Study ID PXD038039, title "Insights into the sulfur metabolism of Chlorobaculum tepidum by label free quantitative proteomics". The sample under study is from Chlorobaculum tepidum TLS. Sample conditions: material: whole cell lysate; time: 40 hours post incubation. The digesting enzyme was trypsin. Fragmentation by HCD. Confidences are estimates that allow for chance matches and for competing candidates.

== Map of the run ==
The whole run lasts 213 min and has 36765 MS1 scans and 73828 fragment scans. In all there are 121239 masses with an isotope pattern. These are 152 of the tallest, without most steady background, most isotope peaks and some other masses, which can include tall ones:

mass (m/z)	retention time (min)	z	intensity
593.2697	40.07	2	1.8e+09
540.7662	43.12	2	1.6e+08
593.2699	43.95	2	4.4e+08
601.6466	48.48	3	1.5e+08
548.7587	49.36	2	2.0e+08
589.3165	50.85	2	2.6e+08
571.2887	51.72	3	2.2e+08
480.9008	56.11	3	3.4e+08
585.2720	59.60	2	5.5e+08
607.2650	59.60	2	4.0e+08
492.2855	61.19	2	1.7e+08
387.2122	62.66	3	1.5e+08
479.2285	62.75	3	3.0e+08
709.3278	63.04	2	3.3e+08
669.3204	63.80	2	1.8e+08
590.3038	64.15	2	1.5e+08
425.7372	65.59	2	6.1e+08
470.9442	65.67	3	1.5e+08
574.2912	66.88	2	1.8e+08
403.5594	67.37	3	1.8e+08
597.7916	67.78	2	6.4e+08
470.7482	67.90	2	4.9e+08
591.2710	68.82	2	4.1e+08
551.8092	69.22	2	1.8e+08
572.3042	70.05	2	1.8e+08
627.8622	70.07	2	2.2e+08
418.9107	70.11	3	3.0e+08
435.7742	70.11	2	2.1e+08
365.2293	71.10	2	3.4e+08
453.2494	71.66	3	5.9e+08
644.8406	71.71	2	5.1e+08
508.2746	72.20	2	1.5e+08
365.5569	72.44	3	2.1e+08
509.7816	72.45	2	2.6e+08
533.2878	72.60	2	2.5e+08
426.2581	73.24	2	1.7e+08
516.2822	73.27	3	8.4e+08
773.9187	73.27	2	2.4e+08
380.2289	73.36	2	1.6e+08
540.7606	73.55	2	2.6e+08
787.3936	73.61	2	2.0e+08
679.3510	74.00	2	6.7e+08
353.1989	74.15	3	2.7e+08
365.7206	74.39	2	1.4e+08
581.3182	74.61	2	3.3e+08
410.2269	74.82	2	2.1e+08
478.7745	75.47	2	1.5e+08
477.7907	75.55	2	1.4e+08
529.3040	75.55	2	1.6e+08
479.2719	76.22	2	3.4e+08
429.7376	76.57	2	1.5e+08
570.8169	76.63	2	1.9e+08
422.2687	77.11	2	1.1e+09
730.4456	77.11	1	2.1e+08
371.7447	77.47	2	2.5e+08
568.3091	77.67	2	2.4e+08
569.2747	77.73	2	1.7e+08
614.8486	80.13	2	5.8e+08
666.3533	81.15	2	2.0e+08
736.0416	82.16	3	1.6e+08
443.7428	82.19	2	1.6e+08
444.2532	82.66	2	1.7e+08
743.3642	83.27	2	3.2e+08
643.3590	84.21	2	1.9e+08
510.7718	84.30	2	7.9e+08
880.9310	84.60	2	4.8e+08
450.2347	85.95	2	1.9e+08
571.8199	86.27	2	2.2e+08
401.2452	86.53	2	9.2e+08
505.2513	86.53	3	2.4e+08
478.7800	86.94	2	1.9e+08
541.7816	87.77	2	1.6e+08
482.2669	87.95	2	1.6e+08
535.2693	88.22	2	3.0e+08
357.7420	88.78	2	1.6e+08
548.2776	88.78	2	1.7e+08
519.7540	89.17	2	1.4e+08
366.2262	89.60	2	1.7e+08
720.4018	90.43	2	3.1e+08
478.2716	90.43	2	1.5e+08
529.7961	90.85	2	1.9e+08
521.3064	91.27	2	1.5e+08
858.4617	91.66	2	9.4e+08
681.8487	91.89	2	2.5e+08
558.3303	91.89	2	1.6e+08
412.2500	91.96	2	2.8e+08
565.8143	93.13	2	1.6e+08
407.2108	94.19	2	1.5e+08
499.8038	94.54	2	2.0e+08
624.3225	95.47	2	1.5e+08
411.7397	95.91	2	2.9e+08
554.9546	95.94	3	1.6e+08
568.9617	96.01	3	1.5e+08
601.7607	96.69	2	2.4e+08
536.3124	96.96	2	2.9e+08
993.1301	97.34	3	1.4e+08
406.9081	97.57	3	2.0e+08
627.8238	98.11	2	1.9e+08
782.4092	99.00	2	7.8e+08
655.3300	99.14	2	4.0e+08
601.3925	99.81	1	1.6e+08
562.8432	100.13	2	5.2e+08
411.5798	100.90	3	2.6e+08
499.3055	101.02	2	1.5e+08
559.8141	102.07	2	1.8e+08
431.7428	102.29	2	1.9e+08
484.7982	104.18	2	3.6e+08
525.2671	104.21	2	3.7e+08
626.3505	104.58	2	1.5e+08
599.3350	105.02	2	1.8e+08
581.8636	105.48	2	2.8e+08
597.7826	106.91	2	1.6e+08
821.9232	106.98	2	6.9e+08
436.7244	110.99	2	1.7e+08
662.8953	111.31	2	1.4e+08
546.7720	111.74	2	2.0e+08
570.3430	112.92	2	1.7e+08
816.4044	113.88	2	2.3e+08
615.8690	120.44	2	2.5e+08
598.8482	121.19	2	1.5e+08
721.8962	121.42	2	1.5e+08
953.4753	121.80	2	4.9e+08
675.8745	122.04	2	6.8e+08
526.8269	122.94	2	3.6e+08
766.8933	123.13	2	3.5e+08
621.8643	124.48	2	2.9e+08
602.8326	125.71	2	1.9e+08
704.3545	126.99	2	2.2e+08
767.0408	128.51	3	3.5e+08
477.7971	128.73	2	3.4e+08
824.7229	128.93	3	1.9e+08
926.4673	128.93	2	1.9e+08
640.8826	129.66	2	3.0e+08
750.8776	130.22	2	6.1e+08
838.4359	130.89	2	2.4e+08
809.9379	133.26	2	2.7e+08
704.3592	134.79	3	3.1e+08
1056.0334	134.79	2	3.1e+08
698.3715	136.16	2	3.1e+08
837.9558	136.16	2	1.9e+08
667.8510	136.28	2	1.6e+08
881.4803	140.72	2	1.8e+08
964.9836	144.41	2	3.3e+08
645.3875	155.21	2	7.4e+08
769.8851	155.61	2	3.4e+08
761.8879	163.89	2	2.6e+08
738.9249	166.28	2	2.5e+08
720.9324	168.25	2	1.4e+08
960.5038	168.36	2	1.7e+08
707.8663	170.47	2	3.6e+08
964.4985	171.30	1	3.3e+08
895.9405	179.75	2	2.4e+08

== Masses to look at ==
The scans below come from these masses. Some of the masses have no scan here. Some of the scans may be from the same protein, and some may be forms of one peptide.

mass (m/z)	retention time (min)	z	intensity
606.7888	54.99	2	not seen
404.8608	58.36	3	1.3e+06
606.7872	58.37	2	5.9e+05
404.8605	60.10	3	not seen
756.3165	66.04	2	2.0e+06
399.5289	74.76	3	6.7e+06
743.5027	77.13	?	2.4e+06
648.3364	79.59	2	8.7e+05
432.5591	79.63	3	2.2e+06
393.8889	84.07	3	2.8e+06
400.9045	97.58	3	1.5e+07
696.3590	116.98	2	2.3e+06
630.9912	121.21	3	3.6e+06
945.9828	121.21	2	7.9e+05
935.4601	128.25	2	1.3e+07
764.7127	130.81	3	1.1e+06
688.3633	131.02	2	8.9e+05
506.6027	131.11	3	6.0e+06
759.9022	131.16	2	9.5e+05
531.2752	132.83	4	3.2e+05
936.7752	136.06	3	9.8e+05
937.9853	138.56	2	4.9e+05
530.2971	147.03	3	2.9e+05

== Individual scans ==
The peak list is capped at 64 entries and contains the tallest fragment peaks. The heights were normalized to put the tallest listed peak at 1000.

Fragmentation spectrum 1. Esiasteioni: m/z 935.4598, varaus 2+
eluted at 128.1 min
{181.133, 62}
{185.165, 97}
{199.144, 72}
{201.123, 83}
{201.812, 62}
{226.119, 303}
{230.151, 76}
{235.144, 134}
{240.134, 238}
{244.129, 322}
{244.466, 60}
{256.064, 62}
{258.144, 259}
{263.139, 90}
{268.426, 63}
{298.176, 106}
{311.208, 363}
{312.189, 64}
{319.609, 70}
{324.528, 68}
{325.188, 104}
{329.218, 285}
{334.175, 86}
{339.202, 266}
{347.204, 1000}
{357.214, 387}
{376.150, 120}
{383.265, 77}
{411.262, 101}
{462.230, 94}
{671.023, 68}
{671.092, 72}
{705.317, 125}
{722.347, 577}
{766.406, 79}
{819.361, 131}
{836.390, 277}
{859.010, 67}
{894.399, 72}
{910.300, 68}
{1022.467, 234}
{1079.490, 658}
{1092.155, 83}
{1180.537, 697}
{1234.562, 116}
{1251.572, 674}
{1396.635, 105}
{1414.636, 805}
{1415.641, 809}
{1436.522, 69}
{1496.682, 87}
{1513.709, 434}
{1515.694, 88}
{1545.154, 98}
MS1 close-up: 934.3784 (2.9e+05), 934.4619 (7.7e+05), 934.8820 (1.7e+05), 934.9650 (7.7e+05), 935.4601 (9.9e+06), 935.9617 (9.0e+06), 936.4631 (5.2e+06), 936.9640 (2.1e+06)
Ions assigned:
  347.204 y3+ +ATR
  462.230 y4+ +D
  722.347 y6+ +PY
  836.390 y7+ +N
  1022.467 y8+ +W
  1079.490 y9+ +G
  1180.537 y10+ +T
  1251.572 y11+ +A
  1414.636 y12+ +Y
  1513.709 y13+ +V
  244.129 b3+ +VGS
  357.214 b4+ +I
  705.317 y6-NH3+
  819.361 y7-NH3+
  1396.635 y12-H2O+
  1496.682 y13-NH3+
  226.119 b3-H2O+
  339.202 b4-H2O+
  329.218 a4+
  201.123 int. SI
  235.144 int. VY-CO
  240.134 int. GSI-H2O
  258.144 int. GSI
  263.139 int. VY
  334.175 int. VYA
  376.150 int. PYD
  1415.641 y12+ isotope
Candidate sequences:
1. VGSIVYATGWNPYDATR (prob. 99%)

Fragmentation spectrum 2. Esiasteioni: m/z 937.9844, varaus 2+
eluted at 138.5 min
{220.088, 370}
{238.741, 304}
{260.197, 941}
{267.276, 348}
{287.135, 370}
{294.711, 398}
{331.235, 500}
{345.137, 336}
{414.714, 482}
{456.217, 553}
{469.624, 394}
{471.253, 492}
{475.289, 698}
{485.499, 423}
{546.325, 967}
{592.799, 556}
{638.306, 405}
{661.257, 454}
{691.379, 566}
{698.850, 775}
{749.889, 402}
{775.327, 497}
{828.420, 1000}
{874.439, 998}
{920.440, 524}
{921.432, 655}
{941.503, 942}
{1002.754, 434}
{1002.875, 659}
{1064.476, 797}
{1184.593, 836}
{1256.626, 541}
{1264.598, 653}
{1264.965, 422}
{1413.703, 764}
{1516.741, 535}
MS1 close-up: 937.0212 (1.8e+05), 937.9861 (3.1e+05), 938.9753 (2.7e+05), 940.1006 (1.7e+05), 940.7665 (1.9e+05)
Ions assigned:
  260.197 y2+ +LK
  331.235 y3+ +A
  691.379 y7+
  456.217 b4+
  828.420 b8+
  941.503 b9+ +I
  471.253 b9++
  1184.593 b11+ +QD
  592.799 b11++
  1413.703 b14+ +ATG
  345.137 int. DATG
Candidate sequences:
1. RPSDVTTAIQDATGMALK (prob. 90%)

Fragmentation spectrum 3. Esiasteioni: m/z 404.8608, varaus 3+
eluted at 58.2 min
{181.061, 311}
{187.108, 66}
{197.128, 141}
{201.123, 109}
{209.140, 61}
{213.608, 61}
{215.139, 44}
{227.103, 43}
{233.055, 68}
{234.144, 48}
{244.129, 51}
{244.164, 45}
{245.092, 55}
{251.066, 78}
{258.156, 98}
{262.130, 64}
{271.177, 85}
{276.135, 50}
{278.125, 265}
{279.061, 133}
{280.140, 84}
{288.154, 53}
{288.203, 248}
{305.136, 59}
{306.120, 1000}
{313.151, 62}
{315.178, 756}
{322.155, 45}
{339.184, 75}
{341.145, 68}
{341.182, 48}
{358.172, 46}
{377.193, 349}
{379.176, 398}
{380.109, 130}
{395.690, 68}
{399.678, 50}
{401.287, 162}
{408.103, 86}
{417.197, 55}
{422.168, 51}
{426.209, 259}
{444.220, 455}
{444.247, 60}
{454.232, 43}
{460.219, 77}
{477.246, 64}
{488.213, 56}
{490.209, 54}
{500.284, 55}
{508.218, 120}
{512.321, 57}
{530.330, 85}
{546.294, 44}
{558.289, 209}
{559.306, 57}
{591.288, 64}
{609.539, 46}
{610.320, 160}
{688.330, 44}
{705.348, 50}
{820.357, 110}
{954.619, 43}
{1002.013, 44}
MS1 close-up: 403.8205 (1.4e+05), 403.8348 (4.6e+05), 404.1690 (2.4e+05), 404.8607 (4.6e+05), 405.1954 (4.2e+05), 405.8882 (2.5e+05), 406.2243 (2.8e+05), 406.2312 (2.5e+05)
Ions assigned:
  322.155 y2+ +M[Oxidation]R
  379.176 y3+ +G
  508.218 y4+ +E
  201.123 b2+ +SL
  444.247 b4+ +KD
  558.289 b5+ +N
  258.156 y2-CH4SO+
  315.178 y3-CH4SO+
  444.220 y4-CH4SO+
  490.209 y4-H2O+
  591.288 y5-CH4SO+
  820.357 y7-CH4SO+
  688.330 b6-NH3+
Candidate sequences:
1. SLKDNFEGM[Oxidation]R (prob. 90%)

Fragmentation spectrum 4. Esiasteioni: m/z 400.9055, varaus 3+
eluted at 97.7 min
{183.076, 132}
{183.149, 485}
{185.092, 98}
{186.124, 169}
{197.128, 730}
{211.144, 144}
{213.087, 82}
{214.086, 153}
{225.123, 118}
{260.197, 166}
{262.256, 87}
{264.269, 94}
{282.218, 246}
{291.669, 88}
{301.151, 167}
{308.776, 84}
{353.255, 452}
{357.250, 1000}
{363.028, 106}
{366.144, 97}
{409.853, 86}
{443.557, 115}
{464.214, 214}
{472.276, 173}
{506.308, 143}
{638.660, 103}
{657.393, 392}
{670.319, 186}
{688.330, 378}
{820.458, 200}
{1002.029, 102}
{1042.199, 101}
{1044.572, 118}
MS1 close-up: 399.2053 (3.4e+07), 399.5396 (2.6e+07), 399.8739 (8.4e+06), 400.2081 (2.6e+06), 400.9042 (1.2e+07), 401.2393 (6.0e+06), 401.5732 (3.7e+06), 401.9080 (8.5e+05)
Ions assigned: no ion series assigned
Candidate sequences: no reliable match

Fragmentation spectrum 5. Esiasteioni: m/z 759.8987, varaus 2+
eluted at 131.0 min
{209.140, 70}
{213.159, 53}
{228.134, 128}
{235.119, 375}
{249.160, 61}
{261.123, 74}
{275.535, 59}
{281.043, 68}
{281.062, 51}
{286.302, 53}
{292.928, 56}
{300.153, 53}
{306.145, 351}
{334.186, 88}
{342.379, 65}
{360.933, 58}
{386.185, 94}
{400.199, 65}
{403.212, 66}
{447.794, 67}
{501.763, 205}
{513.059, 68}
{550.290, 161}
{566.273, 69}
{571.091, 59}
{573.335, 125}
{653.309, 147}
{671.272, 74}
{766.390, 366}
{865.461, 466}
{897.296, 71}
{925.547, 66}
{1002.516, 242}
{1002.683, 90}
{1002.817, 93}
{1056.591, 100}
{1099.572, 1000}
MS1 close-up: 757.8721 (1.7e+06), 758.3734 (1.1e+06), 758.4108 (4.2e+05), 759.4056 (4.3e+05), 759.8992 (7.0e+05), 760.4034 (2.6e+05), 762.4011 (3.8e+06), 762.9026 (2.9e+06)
Ions assigned:
  403.212 y3+ +PMR
  566.273 y4+ +Y
  653.309 y5+ +S
  766.390 y6+ +L
  865.461 y7+ +V
  1002.516 y8+ +H
  501.763 y8++
  1099.572 y9+ +P
  550.290 y9++
  306.145 b3+ +AAY
  386.185 y3-NH3+
  213.159 int. VL
  235.119 int. PH
  261.123 int. YP
  334.186 int. PHV
Candidate sequences:
1. AAYLPHVLSYPMR at M+1 (prob. 99%)

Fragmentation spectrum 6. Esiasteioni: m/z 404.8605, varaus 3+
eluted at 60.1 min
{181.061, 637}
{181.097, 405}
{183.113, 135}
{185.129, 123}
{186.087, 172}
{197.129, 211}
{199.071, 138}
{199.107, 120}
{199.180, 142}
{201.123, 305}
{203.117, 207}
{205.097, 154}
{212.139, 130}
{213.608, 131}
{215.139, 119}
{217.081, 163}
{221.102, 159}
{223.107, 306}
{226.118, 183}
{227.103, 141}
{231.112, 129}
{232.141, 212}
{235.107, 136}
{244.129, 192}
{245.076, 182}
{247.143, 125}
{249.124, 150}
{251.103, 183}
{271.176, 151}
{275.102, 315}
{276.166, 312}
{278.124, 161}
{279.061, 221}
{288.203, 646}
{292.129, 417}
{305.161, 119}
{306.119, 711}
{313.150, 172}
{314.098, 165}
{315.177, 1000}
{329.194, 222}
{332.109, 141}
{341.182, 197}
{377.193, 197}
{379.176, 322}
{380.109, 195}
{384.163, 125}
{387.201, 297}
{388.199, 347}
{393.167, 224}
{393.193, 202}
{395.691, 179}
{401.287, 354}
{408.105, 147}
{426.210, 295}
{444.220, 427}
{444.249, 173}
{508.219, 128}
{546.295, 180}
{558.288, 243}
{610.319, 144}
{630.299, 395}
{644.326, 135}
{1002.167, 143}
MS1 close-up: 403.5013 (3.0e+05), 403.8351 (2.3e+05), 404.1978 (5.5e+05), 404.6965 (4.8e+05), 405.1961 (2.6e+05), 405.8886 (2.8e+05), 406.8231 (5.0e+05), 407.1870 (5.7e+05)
The same precursor as scan 3, but 2 min later. The peaks in common include scan 3's b2+, b4+, b5+, y3+ and y4+.
Ions assigned:
  379.176 y3+ +GM[Oxidation]R
  508.219 y4+ +E
  201.123 b2+ +SL
  444.249 b4+ +KD
  558.288 b5+ +N
  315.177 y3-CH4SO+
  444.220 y4-CH4SO+
  183.113 b2-H2O+
Candidate sequences:
1. SLKDNFEGM[Oxidation]R (prob. 90%)

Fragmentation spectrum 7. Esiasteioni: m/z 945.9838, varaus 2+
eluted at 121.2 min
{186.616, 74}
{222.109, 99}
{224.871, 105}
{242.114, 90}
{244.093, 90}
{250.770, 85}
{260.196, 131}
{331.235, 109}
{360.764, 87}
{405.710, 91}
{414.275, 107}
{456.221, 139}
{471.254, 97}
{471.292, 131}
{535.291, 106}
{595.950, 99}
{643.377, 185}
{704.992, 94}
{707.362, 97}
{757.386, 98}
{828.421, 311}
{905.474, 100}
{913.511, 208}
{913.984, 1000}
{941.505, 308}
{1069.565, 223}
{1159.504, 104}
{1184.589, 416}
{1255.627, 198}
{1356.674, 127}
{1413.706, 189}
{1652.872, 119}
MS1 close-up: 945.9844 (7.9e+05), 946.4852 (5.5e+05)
Compared with scan 2, this peptide measures about 16.00 Da heavier. Shared peaks include scan 2's b4+, b8+, b9+, b9++, b11+, b14+, y2+ and y3+.
Ions assigned:
  260.196 y2+ +LK
  331.235 y3+ +A
  535.291 y5+ +GM[Oxidation]
  456.221 b4+
  757.386 b7+ +VTT
  828.421 b8+ +A
  941.505 b9+ +I
  471.254 b9++
  1069.565 b10+ +Q
  1184.589 b11+ +D
  1255.627 b12+ +A
  1356.674 b13+ +T
  1413.706 b14+ +G
  471.292 y5-CH4SO+
  643.377 y7-CH4SO+
  913.511 a9+
  913.984 precursor-CH4SO++
  244.093 int. QD
Candidate sequences:
1. RPSDVTTAIQDATGM[Oxidation]ALK (prob. 99%)

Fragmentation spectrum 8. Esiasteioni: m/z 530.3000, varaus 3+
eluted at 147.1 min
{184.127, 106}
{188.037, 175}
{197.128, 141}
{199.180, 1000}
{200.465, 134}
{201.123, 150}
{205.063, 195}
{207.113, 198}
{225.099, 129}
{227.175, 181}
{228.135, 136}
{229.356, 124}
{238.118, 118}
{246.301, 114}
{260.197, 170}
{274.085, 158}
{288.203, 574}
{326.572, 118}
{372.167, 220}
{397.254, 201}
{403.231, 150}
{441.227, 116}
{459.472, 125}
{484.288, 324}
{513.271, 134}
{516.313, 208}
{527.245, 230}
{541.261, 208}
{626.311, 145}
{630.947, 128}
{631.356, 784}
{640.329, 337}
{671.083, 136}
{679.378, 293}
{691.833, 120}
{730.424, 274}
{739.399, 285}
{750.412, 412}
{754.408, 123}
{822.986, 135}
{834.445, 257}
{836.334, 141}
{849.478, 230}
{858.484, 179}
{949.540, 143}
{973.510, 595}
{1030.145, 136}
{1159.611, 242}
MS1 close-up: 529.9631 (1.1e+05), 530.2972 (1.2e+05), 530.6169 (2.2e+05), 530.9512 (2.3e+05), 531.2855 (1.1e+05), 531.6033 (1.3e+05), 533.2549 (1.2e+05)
Ions assigned:
  288.203 y2+ +LR
  403.231 y3+ +D
  516.313 y4+ +I
  679.378 y5+ +Y
  750.412 y6+ +A
  849.478 y7+ +V
  541.261 b5+
  640.329 b6+ +V
  739.399 b7+ +V
  527.245 int. PDSQV
  626.311 int. PDSQVV
Candidate sequences:
1. IPDSQVVVAYIDLR at M+1 (prob. 90%)

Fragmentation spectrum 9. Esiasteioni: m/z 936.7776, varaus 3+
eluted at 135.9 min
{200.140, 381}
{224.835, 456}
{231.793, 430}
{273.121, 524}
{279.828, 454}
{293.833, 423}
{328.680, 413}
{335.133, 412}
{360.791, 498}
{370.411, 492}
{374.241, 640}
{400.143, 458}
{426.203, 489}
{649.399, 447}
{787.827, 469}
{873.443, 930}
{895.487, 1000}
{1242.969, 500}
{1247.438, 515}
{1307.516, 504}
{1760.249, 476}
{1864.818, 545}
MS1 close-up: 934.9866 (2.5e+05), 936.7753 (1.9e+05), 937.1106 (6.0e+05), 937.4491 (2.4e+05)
Ions assigned:
  374.241 y4+
  895.487 y9+
  273.121 b3+ +ANS
  200.140 y2-H2O+
Candidate sequences:
1. ANSM[Oxidation]LSFEENGFINGGSAAGIYSTGVAK (prob. 60%)

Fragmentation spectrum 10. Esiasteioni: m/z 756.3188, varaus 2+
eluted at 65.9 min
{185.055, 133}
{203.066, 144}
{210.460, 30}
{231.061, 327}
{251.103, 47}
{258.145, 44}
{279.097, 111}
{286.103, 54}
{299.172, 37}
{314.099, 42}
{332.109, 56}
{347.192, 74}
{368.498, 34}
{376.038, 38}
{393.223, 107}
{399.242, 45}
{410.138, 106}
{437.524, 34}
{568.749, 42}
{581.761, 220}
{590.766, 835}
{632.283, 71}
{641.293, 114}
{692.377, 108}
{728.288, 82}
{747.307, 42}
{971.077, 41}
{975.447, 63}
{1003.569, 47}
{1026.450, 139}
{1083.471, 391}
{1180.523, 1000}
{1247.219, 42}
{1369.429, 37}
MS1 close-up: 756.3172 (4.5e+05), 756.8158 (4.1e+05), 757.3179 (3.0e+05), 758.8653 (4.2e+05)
Ions assigned: no ion series assigned
Candidate sequences: unassigned

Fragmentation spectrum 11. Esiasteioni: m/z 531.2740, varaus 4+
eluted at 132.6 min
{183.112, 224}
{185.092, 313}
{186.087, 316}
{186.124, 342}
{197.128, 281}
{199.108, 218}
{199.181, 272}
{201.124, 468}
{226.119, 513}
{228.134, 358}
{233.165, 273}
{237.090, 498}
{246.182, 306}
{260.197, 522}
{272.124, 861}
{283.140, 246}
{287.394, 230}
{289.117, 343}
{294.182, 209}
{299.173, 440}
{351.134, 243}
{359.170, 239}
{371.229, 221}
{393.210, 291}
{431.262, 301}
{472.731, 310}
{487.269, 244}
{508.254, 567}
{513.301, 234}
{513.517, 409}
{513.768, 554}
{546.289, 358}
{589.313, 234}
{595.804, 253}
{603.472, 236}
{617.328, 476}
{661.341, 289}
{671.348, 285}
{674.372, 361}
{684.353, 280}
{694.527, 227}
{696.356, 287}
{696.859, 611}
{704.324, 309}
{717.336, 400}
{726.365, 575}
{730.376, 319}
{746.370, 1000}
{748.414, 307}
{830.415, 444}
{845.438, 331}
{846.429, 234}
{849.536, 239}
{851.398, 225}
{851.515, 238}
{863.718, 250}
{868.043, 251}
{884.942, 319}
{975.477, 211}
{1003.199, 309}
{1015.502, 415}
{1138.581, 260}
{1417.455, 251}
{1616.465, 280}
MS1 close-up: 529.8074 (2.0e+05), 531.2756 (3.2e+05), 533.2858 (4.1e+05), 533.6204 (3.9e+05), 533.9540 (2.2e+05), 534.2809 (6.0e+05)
Ions assigned:
  246.182 y2+ +VK
  431.262 y4+ +AN
  546.289 y5+ +D
  617.328 y6+ +A
  746.370 y7+ +E
  845.438 y8+ +V
  487.269 y9++ +K
  674.372 y12++ +FLN
  884.942 y15++ +YEE
  684.353 y18+++ +PGK
  513.517 y18++++
  226.119 b3+ +APG
  730.376 y13-NH3++
  704.324 int. PGKYEE
  513.768 y18++++ isotope
Candidate sequences:
1. APGKYEEFLNKVEADANVK (prob. 99%)

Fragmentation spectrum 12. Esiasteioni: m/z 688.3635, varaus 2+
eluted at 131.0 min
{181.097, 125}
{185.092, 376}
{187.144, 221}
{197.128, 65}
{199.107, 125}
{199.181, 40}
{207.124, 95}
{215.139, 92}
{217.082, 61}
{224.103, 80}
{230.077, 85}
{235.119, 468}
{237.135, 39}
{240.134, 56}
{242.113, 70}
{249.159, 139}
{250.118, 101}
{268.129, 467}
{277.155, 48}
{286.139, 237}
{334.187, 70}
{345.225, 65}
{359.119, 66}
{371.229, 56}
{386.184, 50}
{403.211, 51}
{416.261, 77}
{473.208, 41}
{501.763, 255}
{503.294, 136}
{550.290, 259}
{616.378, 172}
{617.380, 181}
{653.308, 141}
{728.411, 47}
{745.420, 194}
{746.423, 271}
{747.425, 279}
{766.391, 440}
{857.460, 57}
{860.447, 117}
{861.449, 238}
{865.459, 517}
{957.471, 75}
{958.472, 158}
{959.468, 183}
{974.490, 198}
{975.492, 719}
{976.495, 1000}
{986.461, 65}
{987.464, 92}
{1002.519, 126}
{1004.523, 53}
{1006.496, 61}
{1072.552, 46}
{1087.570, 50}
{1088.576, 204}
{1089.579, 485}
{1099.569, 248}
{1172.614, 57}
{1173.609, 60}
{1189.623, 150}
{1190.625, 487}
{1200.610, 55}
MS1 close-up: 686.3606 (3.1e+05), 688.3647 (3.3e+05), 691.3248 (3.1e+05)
Ions assigned:
  403.211 y3+ +PMR
  653.308 y5+ +SY
  766.391 y6+ +L
  865.459 y7+ +V
  1002.519 y8+ +H
  501.763 y8++
  1099.569 y9+ +P
  550.290 y9++
  277.155 b2+ +YL
  386.184 y3-NH3+
  249.159 a2+
  334.187 int. PHV
Candidate sequences:
1. YLPHVLSYPMR (prob. 99%)

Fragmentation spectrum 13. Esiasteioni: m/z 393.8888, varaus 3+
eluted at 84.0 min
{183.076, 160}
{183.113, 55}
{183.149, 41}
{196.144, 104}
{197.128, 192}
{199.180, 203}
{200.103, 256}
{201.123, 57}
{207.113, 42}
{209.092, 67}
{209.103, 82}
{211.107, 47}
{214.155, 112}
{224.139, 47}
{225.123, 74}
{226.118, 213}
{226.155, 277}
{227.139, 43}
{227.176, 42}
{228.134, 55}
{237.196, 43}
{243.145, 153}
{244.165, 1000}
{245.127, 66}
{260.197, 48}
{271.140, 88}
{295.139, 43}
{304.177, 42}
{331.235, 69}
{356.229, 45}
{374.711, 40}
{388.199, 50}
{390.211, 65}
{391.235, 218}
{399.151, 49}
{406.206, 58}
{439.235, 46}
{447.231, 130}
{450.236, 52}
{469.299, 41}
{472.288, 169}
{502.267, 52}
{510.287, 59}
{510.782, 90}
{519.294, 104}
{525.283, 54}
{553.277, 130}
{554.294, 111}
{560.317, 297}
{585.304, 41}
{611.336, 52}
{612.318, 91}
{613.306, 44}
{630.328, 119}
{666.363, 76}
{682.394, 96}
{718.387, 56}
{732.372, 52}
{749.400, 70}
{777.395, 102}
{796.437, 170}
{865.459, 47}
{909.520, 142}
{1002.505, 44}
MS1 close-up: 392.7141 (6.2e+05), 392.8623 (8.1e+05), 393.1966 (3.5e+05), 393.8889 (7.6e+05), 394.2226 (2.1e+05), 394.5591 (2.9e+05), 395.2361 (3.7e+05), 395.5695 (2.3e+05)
Ions assigned:
  244.165 y2+ +PK
  391.235 y3+ +F
  554.294 y4+ +Y
  682.394 y5+ +K
  796.437 y6+ +N
  909.520 y7+ +L
  519.294 y8++ +Q
  271.140 b3+ +AAQ
  226.155 y2-H2O+
  227.139 y2-NH3+
  390.211 y6-NH3++
  510.782 y8-NH3++
  243.145 a3+
  356.229 int. LNK
  406.206 int. NKY
  439.235 int. KYF
  553.277 int. NKYF
Candidate sequences:
1. AAQLNKYFPK (prob. 99%)

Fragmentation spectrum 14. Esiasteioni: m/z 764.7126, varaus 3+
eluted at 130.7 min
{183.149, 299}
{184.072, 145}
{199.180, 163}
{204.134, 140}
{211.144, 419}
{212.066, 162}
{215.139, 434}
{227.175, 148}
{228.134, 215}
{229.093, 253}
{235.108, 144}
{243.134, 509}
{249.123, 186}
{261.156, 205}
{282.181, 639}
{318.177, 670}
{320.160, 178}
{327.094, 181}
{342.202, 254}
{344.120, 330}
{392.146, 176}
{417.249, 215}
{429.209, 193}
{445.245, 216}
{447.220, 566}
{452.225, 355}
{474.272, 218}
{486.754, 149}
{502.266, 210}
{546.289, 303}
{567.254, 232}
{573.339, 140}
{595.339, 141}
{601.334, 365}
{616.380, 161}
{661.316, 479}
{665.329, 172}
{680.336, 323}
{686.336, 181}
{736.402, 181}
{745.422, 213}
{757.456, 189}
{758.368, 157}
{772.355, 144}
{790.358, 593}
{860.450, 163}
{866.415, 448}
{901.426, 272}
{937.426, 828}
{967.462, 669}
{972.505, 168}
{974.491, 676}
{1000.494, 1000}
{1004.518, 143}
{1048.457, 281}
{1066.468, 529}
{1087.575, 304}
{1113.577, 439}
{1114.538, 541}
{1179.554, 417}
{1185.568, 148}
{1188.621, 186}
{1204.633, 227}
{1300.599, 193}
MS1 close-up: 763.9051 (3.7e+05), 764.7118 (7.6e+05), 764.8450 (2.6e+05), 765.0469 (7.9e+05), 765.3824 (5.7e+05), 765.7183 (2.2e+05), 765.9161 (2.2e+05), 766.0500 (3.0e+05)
Ions assigned:
  204.134 y2+ +GK
  261.156 y3+ +G
  318.177 y4+ +G
  447.220 y5+ +E
  546.289 y6+ +V
  661.316 y7+ +D
  790.358 y8+ +E
  937.426 y9+ +F
  1066.468 y10+ +E
  1179.554 y11+ +L
  243.134 b2+ +IE
  686.336 b6+
  901.426 b9+ +TGG
  1000.494 b10+ +V
  1113.577 b11+ +I
  429.209 y5-H2O+
  772.355 y8-H2O+
  1048.457 y10-H2O+
  215.139 a2+
  972.505 a10+
  199.180 int. IL-CO
  227.175 int. IL
  392.146 int. FED
Candidate sequences:
1. IEEDKATGGVILEFEDVEGGGK (prob. 99%)

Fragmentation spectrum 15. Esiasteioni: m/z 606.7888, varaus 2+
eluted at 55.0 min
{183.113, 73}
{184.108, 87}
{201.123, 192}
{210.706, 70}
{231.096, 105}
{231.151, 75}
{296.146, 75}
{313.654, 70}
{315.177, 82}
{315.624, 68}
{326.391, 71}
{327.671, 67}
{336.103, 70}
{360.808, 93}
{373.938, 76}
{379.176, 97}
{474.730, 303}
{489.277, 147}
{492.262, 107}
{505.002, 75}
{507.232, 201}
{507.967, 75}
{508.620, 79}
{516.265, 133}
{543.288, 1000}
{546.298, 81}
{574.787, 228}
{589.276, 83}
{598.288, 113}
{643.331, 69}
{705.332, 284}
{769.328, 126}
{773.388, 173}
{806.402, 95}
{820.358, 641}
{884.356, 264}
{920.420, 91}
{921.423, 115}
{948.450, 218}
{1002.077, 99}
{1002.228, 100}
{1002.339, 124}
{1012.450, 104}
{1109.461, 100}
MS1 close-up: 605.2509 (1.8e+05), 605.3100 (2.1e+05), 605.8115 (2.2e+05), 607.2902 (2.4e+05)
Ions assigned:
  379.176 y3+ +GM[Oxidation]R
  769.328 y6+ +NFE
  884.356 y7+ +D
  1012.450 y8+ +K
  201.123 b2+ +SL
  315.177 y3-CH4SO+
  705.332 y6-CH4SO+
  820.358 y7-CH4SO+
  948.450 y8-CH4SO+
  183.113 b2-H2O+
  574.787 precursor-CH4SO++
Candidate sequences:
1. SLKDNFEGM[Oxidation]R (prob. 90%)

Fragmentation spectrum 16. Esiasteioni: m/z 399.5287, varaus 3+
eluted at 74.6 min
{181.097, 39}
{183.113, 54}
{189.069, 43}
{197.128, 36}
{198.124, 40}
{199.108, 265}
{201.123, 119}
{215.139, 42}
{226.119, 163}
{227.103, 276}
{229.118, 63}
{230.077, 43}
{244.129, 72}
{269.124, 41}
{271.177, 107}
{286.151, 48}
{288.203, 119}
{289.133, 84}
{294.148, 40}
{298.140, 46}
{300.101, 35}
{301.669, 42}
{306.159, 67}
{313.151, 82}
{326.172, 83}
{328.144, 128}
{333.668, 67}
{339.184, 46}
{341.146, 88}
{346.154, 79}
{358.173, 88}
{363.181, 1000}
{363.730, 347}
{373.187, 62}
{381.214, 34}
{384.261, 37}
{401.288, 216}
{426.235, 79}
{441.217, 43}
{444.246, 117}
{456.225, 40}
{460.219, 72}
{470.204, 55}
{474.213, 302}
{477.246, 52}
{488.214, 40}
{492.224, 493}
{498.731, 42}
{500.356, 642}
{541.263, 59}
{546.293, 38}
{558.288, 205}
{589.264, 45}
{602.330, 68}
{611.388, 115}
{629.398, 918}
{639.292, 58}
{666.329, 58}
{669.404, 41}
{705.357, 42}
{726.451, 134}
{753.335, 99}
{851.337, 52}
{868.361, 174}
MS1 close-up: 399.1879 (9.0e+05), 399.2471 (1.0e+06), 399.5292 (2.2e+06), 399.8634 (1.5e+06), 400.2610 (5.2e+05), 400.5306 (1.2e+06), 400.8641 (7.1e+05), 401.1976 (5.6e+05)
Relative to scan 6, this peptide measures about 16.00 Da lighter. Recurring here: that scan's b2+, b4+ and b5+. Shifted by that mass: scan 6's y3+ to 363.181, y4+ to 492.224.
Ions assigned:
  306.159 y2+ +MR
  363.181 y3+ +G
  492.224 y4+ +E
  639.292 y5+ +F
  753.335 y6+ +N
  868.361 y7+ +D
  498.731 y8++ +K
  201.123 b2+ +SL
  444.246 b4+ +KD
  558.288 b5+ +N
  705.357 b6+ +F
  289.133 y2-NH3+
  346.154 y3-NH3+
  474.213 y4-H2O+
  851.337 y7-NH3+
  183.113 b2-H2O+
  426.235 b4-H2O+
  541.263 b5-NH3+
  358.173 int. KDN
Candidate sequences:
1. SLKDNFEGMR (prob. 99%)
Likely interfering peptide: APEVILR [z=2] - y2+ 288.203, b3+ 298.140, y3+ 401.288, y4+ 500.356, y5+ 629.398, y6+ 726.451

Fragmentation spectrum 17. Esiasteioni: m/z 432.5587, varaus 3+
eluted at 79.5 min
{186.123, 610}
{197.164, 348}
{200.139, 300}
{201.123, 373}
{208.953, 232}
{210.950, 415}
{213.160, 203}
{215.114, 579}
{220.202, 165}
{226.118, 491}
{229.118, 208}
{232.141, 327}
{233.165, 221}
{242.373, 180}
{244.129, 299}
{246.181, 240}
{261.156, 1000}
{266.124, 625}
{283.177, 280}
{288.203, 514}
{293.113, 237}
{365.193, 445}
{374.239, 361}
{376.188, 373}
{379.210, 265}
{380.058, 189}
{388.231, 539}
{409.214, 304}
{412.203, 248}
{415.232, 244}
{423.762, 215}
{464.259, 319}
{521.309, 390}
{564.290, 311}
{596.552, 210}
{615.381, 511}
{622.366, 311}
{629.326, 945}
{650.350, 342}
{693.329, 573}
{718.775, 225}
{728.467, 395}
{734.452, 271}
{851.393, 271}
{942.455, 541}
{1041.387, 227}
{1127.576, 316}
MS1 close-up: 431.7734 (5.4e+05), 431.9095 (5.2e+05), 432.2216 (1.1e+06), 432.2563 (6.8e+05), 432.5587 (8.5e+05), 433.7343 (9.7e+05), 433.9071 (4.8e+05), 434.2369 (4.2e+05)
Ions assigned:
  261.156 y2+ +NK
  374.239 y3+ +L
  521.309 y4+ +F
  650.350 y5+ +E
  942.455 y7+ +YE
  1127.576 y9+ +GK
  564.290 y9++
  226.118 b3+ +APG
  244.129 y2-NH3+
  283.177 int. PGK
Candidate sequences:
1. APGKYEEFLNK (prob. 99%)

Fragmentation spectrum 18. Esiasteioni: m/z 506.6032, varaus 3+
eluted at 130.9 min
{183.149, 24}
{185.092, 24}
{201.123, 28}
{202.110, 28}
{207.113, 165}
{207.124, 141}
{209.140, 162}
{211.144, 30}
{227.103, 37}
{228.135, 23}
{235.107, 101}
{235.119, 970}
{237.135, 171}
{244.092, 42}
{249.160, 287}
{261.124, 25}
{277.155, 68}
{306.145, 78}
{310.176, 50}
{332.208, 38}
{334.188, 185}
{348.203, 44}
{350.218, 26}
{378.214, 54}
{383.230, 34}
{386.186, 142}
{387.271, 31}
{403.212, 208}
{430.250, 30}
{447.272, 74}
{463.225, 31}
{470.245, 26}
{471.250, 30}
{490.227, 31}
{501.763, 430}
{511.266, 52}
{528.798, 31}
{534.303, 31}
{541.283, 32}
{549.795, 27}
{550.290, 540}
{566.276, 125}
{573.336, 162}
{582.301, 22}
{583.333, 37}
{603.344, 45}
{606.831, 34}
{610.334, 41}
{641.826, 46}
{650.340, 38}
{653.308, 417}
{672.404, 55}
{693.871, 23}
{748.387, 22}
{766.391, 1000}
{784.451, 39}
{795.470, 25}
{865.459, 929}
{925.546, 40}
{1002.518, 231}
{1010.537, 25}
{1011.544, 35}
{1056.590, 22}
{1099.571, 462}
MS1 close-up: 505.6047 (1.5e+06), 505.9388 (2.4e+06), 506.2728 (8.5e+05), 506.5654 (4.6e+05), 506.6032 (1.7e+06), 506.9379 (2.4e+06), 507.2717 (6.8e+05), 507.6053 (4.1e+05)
Against scan 12, the neutral mass is about 142.08 Da heavier. The peaks in common include that scan's y3+, y5+, y6+, y7+, y8+, y8++, y9+ and y9++.
Ions assigned:
  403.212 y3+ +PMR
  202.110 y3++
  566.276 y4+ +Y
  653.308 y5+ +S
  766.391 y6+ +L
  865.459 y7+ +V
  1002.518 y8+ +H
  501.763 y8++
  1099.571 y9+ +P
  550.290 y9++
  306.145 b3+ +AAY
  386.186 y3-NH3+
  748.387 y6-H2O+
  541.283 y9-H2O++
  183.149 int. LP-CO
  201.123 int. LS
  207.113 int. AY-CO
  207.124 int. PH-CO
  209.140 int. HV-CO
  211.144 int. LP
  235.107 int. AY
  235.119 int. PH
  237.135 int. HV
  249.160 int. YL-CO
  261.124 int. YP
  277.155 int. YL
  334.188 int. PHV
  348.203 int. LPH
  350.218 int. HVL
  447.272 int. LPHV
  511.266 int. YLPH
  534.303 int. PHVLS
Candidate sequences:
1. AAYLPHVLSYPMR (prob. 99%)

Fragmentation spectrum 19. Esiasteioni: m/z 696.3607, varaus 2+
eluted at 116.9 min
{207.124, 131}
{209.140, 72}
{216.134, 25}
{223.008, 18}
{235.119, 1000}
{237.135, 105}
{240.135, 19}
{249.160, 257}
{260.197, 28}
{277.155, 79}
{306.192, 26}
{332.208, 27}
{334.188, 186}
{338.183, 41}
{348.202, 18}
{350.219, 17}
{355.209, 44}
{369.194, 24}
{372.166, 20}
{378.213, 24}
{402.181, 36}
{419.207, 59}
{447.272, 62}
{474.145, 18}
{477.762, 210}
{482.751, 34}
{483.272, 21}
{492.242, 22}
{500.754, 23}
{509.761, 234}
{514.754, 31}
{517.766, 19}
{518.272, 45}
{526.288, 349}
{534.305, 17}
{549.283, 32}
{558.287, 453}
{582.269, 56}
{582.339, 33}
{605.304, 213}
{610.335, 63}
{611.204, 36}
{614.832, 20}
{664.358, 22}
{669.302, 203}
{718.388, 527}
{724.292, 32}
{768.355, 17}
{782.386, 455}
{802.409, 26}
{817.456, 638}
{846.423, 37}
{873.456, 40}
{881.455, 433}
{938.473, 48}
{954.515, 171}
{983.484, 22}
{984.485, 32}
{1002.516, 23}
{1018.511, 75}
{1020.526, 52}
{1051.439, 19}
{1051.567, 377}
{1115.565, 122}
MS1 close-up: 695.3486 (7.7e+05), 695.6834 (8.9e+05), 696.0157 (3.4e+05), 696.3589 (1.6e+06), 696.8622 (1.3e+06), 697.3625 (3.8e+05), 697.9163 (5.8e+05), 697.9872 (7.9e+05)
Against scan 12, this peptide measures about 15.99 Da heavier. Recurring here: scan 12's b2+. Shifted by that mass: scan 12's y3+ to 419.207, y5+ to 669.302, y6+ to 782.386, y7+ to 881.455, y8+ to 1018.511.
Ions assigned:
  419.207 y3+ +PM[Oxidation]R
  582.269 y4+ +Y
  669.302 y5+ +S
  782.386 y6+ +L
  881.455 y7+ +V
  1018.511 y8+ +H
  509.761 y8++
  1115.565 y9+ +P
  558.287 y9++
  614.832 y10++ +L
  277.155 b2+ +YL
  610.335 b5+ +PHV
  355.209 y3-CH4SO+
  402.181 y3-NH3+
  518.272 y4-CH4SO+
  605.304 y5-CH4SO+
  718.388 y6-CH4SO+
  817.456 y7-CH4SO+
  954.515 y8-CH4SO+
  477.762 y8-CH4SO++
  500.754 y8-H2O++
  1051.567 y9-CH4SO+
  526.288 y9-CH4SO++
  549.283 y9-H2O++
  249.160 a2+
  582.339 a5+
  664.358 precursor-CH4SO++
  334.188 int. PHV
  348.202 int. LPH
  350.219 int. HVL
  447.272 int. LPHV
  534.305 int. PHVLS
Candidate sequences:
1. YLPHVLSYPM[Oxidation]R (prob. 98%)

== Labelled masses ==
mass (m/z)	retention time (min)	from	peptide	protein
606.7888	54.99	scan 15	SLKDNFEGM[Oxidation]R	Lipoprotein (Q8KBX4)
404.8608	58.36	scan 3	SLKDNFEGM[Oxidation]R	Lipoprotein (Q8KBX4)
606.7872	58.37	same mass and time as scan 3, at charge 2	SLKDNFEGM[Oxidation]R	Lipoprotein (Q8KBX4)
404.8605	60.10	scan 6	SLKDNFEGM[Oxidation]R	Lipoprotein (Q8KBX4)
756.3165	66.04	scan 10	unknown	-
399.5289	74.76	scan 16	SLKDNFEGMR	Lipoprotein (Q8KBX4)
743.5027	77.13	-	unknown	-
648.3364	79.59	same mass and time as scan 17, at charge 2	APGKYEEFLNK	hdrA-1
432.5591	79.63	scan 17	APGKYEEFLNK	hdrA-1
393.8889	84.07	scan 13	AAQLNKYFPK	hdrA-1
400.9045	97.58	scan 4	unknown	-
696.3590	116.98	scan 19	YLPHVLSYPM[Oxidation]R	hdrA-1
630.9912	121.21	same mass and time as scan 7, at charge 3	RPSDVTTAIQDATGM[Oxidation]ALK	hdrA-1
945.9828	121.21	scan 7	RPSDVTTAIQDATGM[Oxidation]ALK	hdrA-1
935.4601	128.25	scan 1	VGSIVYATGWNPYDATR	hdrA-1
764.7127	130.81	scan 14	IEEDKATGGVILEFEDVEGGGK	hdrA-1
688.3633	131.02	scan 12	YLPHVLSYPMR	hdrA-1
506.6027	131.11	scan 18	AAYLPHVLSYPMR	hdrA-1
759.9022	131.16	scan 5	AAYLPHVLSYPMR at M+1	hdrA-1
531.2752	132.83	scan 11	APGKYEEFLNKVEADANVK	hdrA-1
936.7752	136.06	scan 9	ANSM[Oxidation]LSFEENGFINGGSAAGIYSTGVAK (uncertain)	hdrA-1, if the peptide is right
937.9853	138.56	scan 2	RPSDVTTAIQDATGMALK	hdrA-1
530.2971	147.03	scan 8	IPDSQVVVAYIDLR at M+1	hdrA-1

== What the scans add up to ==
- Scans 1, 2, 5, 7, 8, 11, 12, 13, 14, 17, 18 and 19: 9 peptides of Heterodisulfide reductase, subunit A (hdrA-1, Q8KE26). These scans cover residues 42-51, 132-144, 182-198, 278-310, 319-340 and 388-405 of its 413 residues. Scan 9 may belong here too.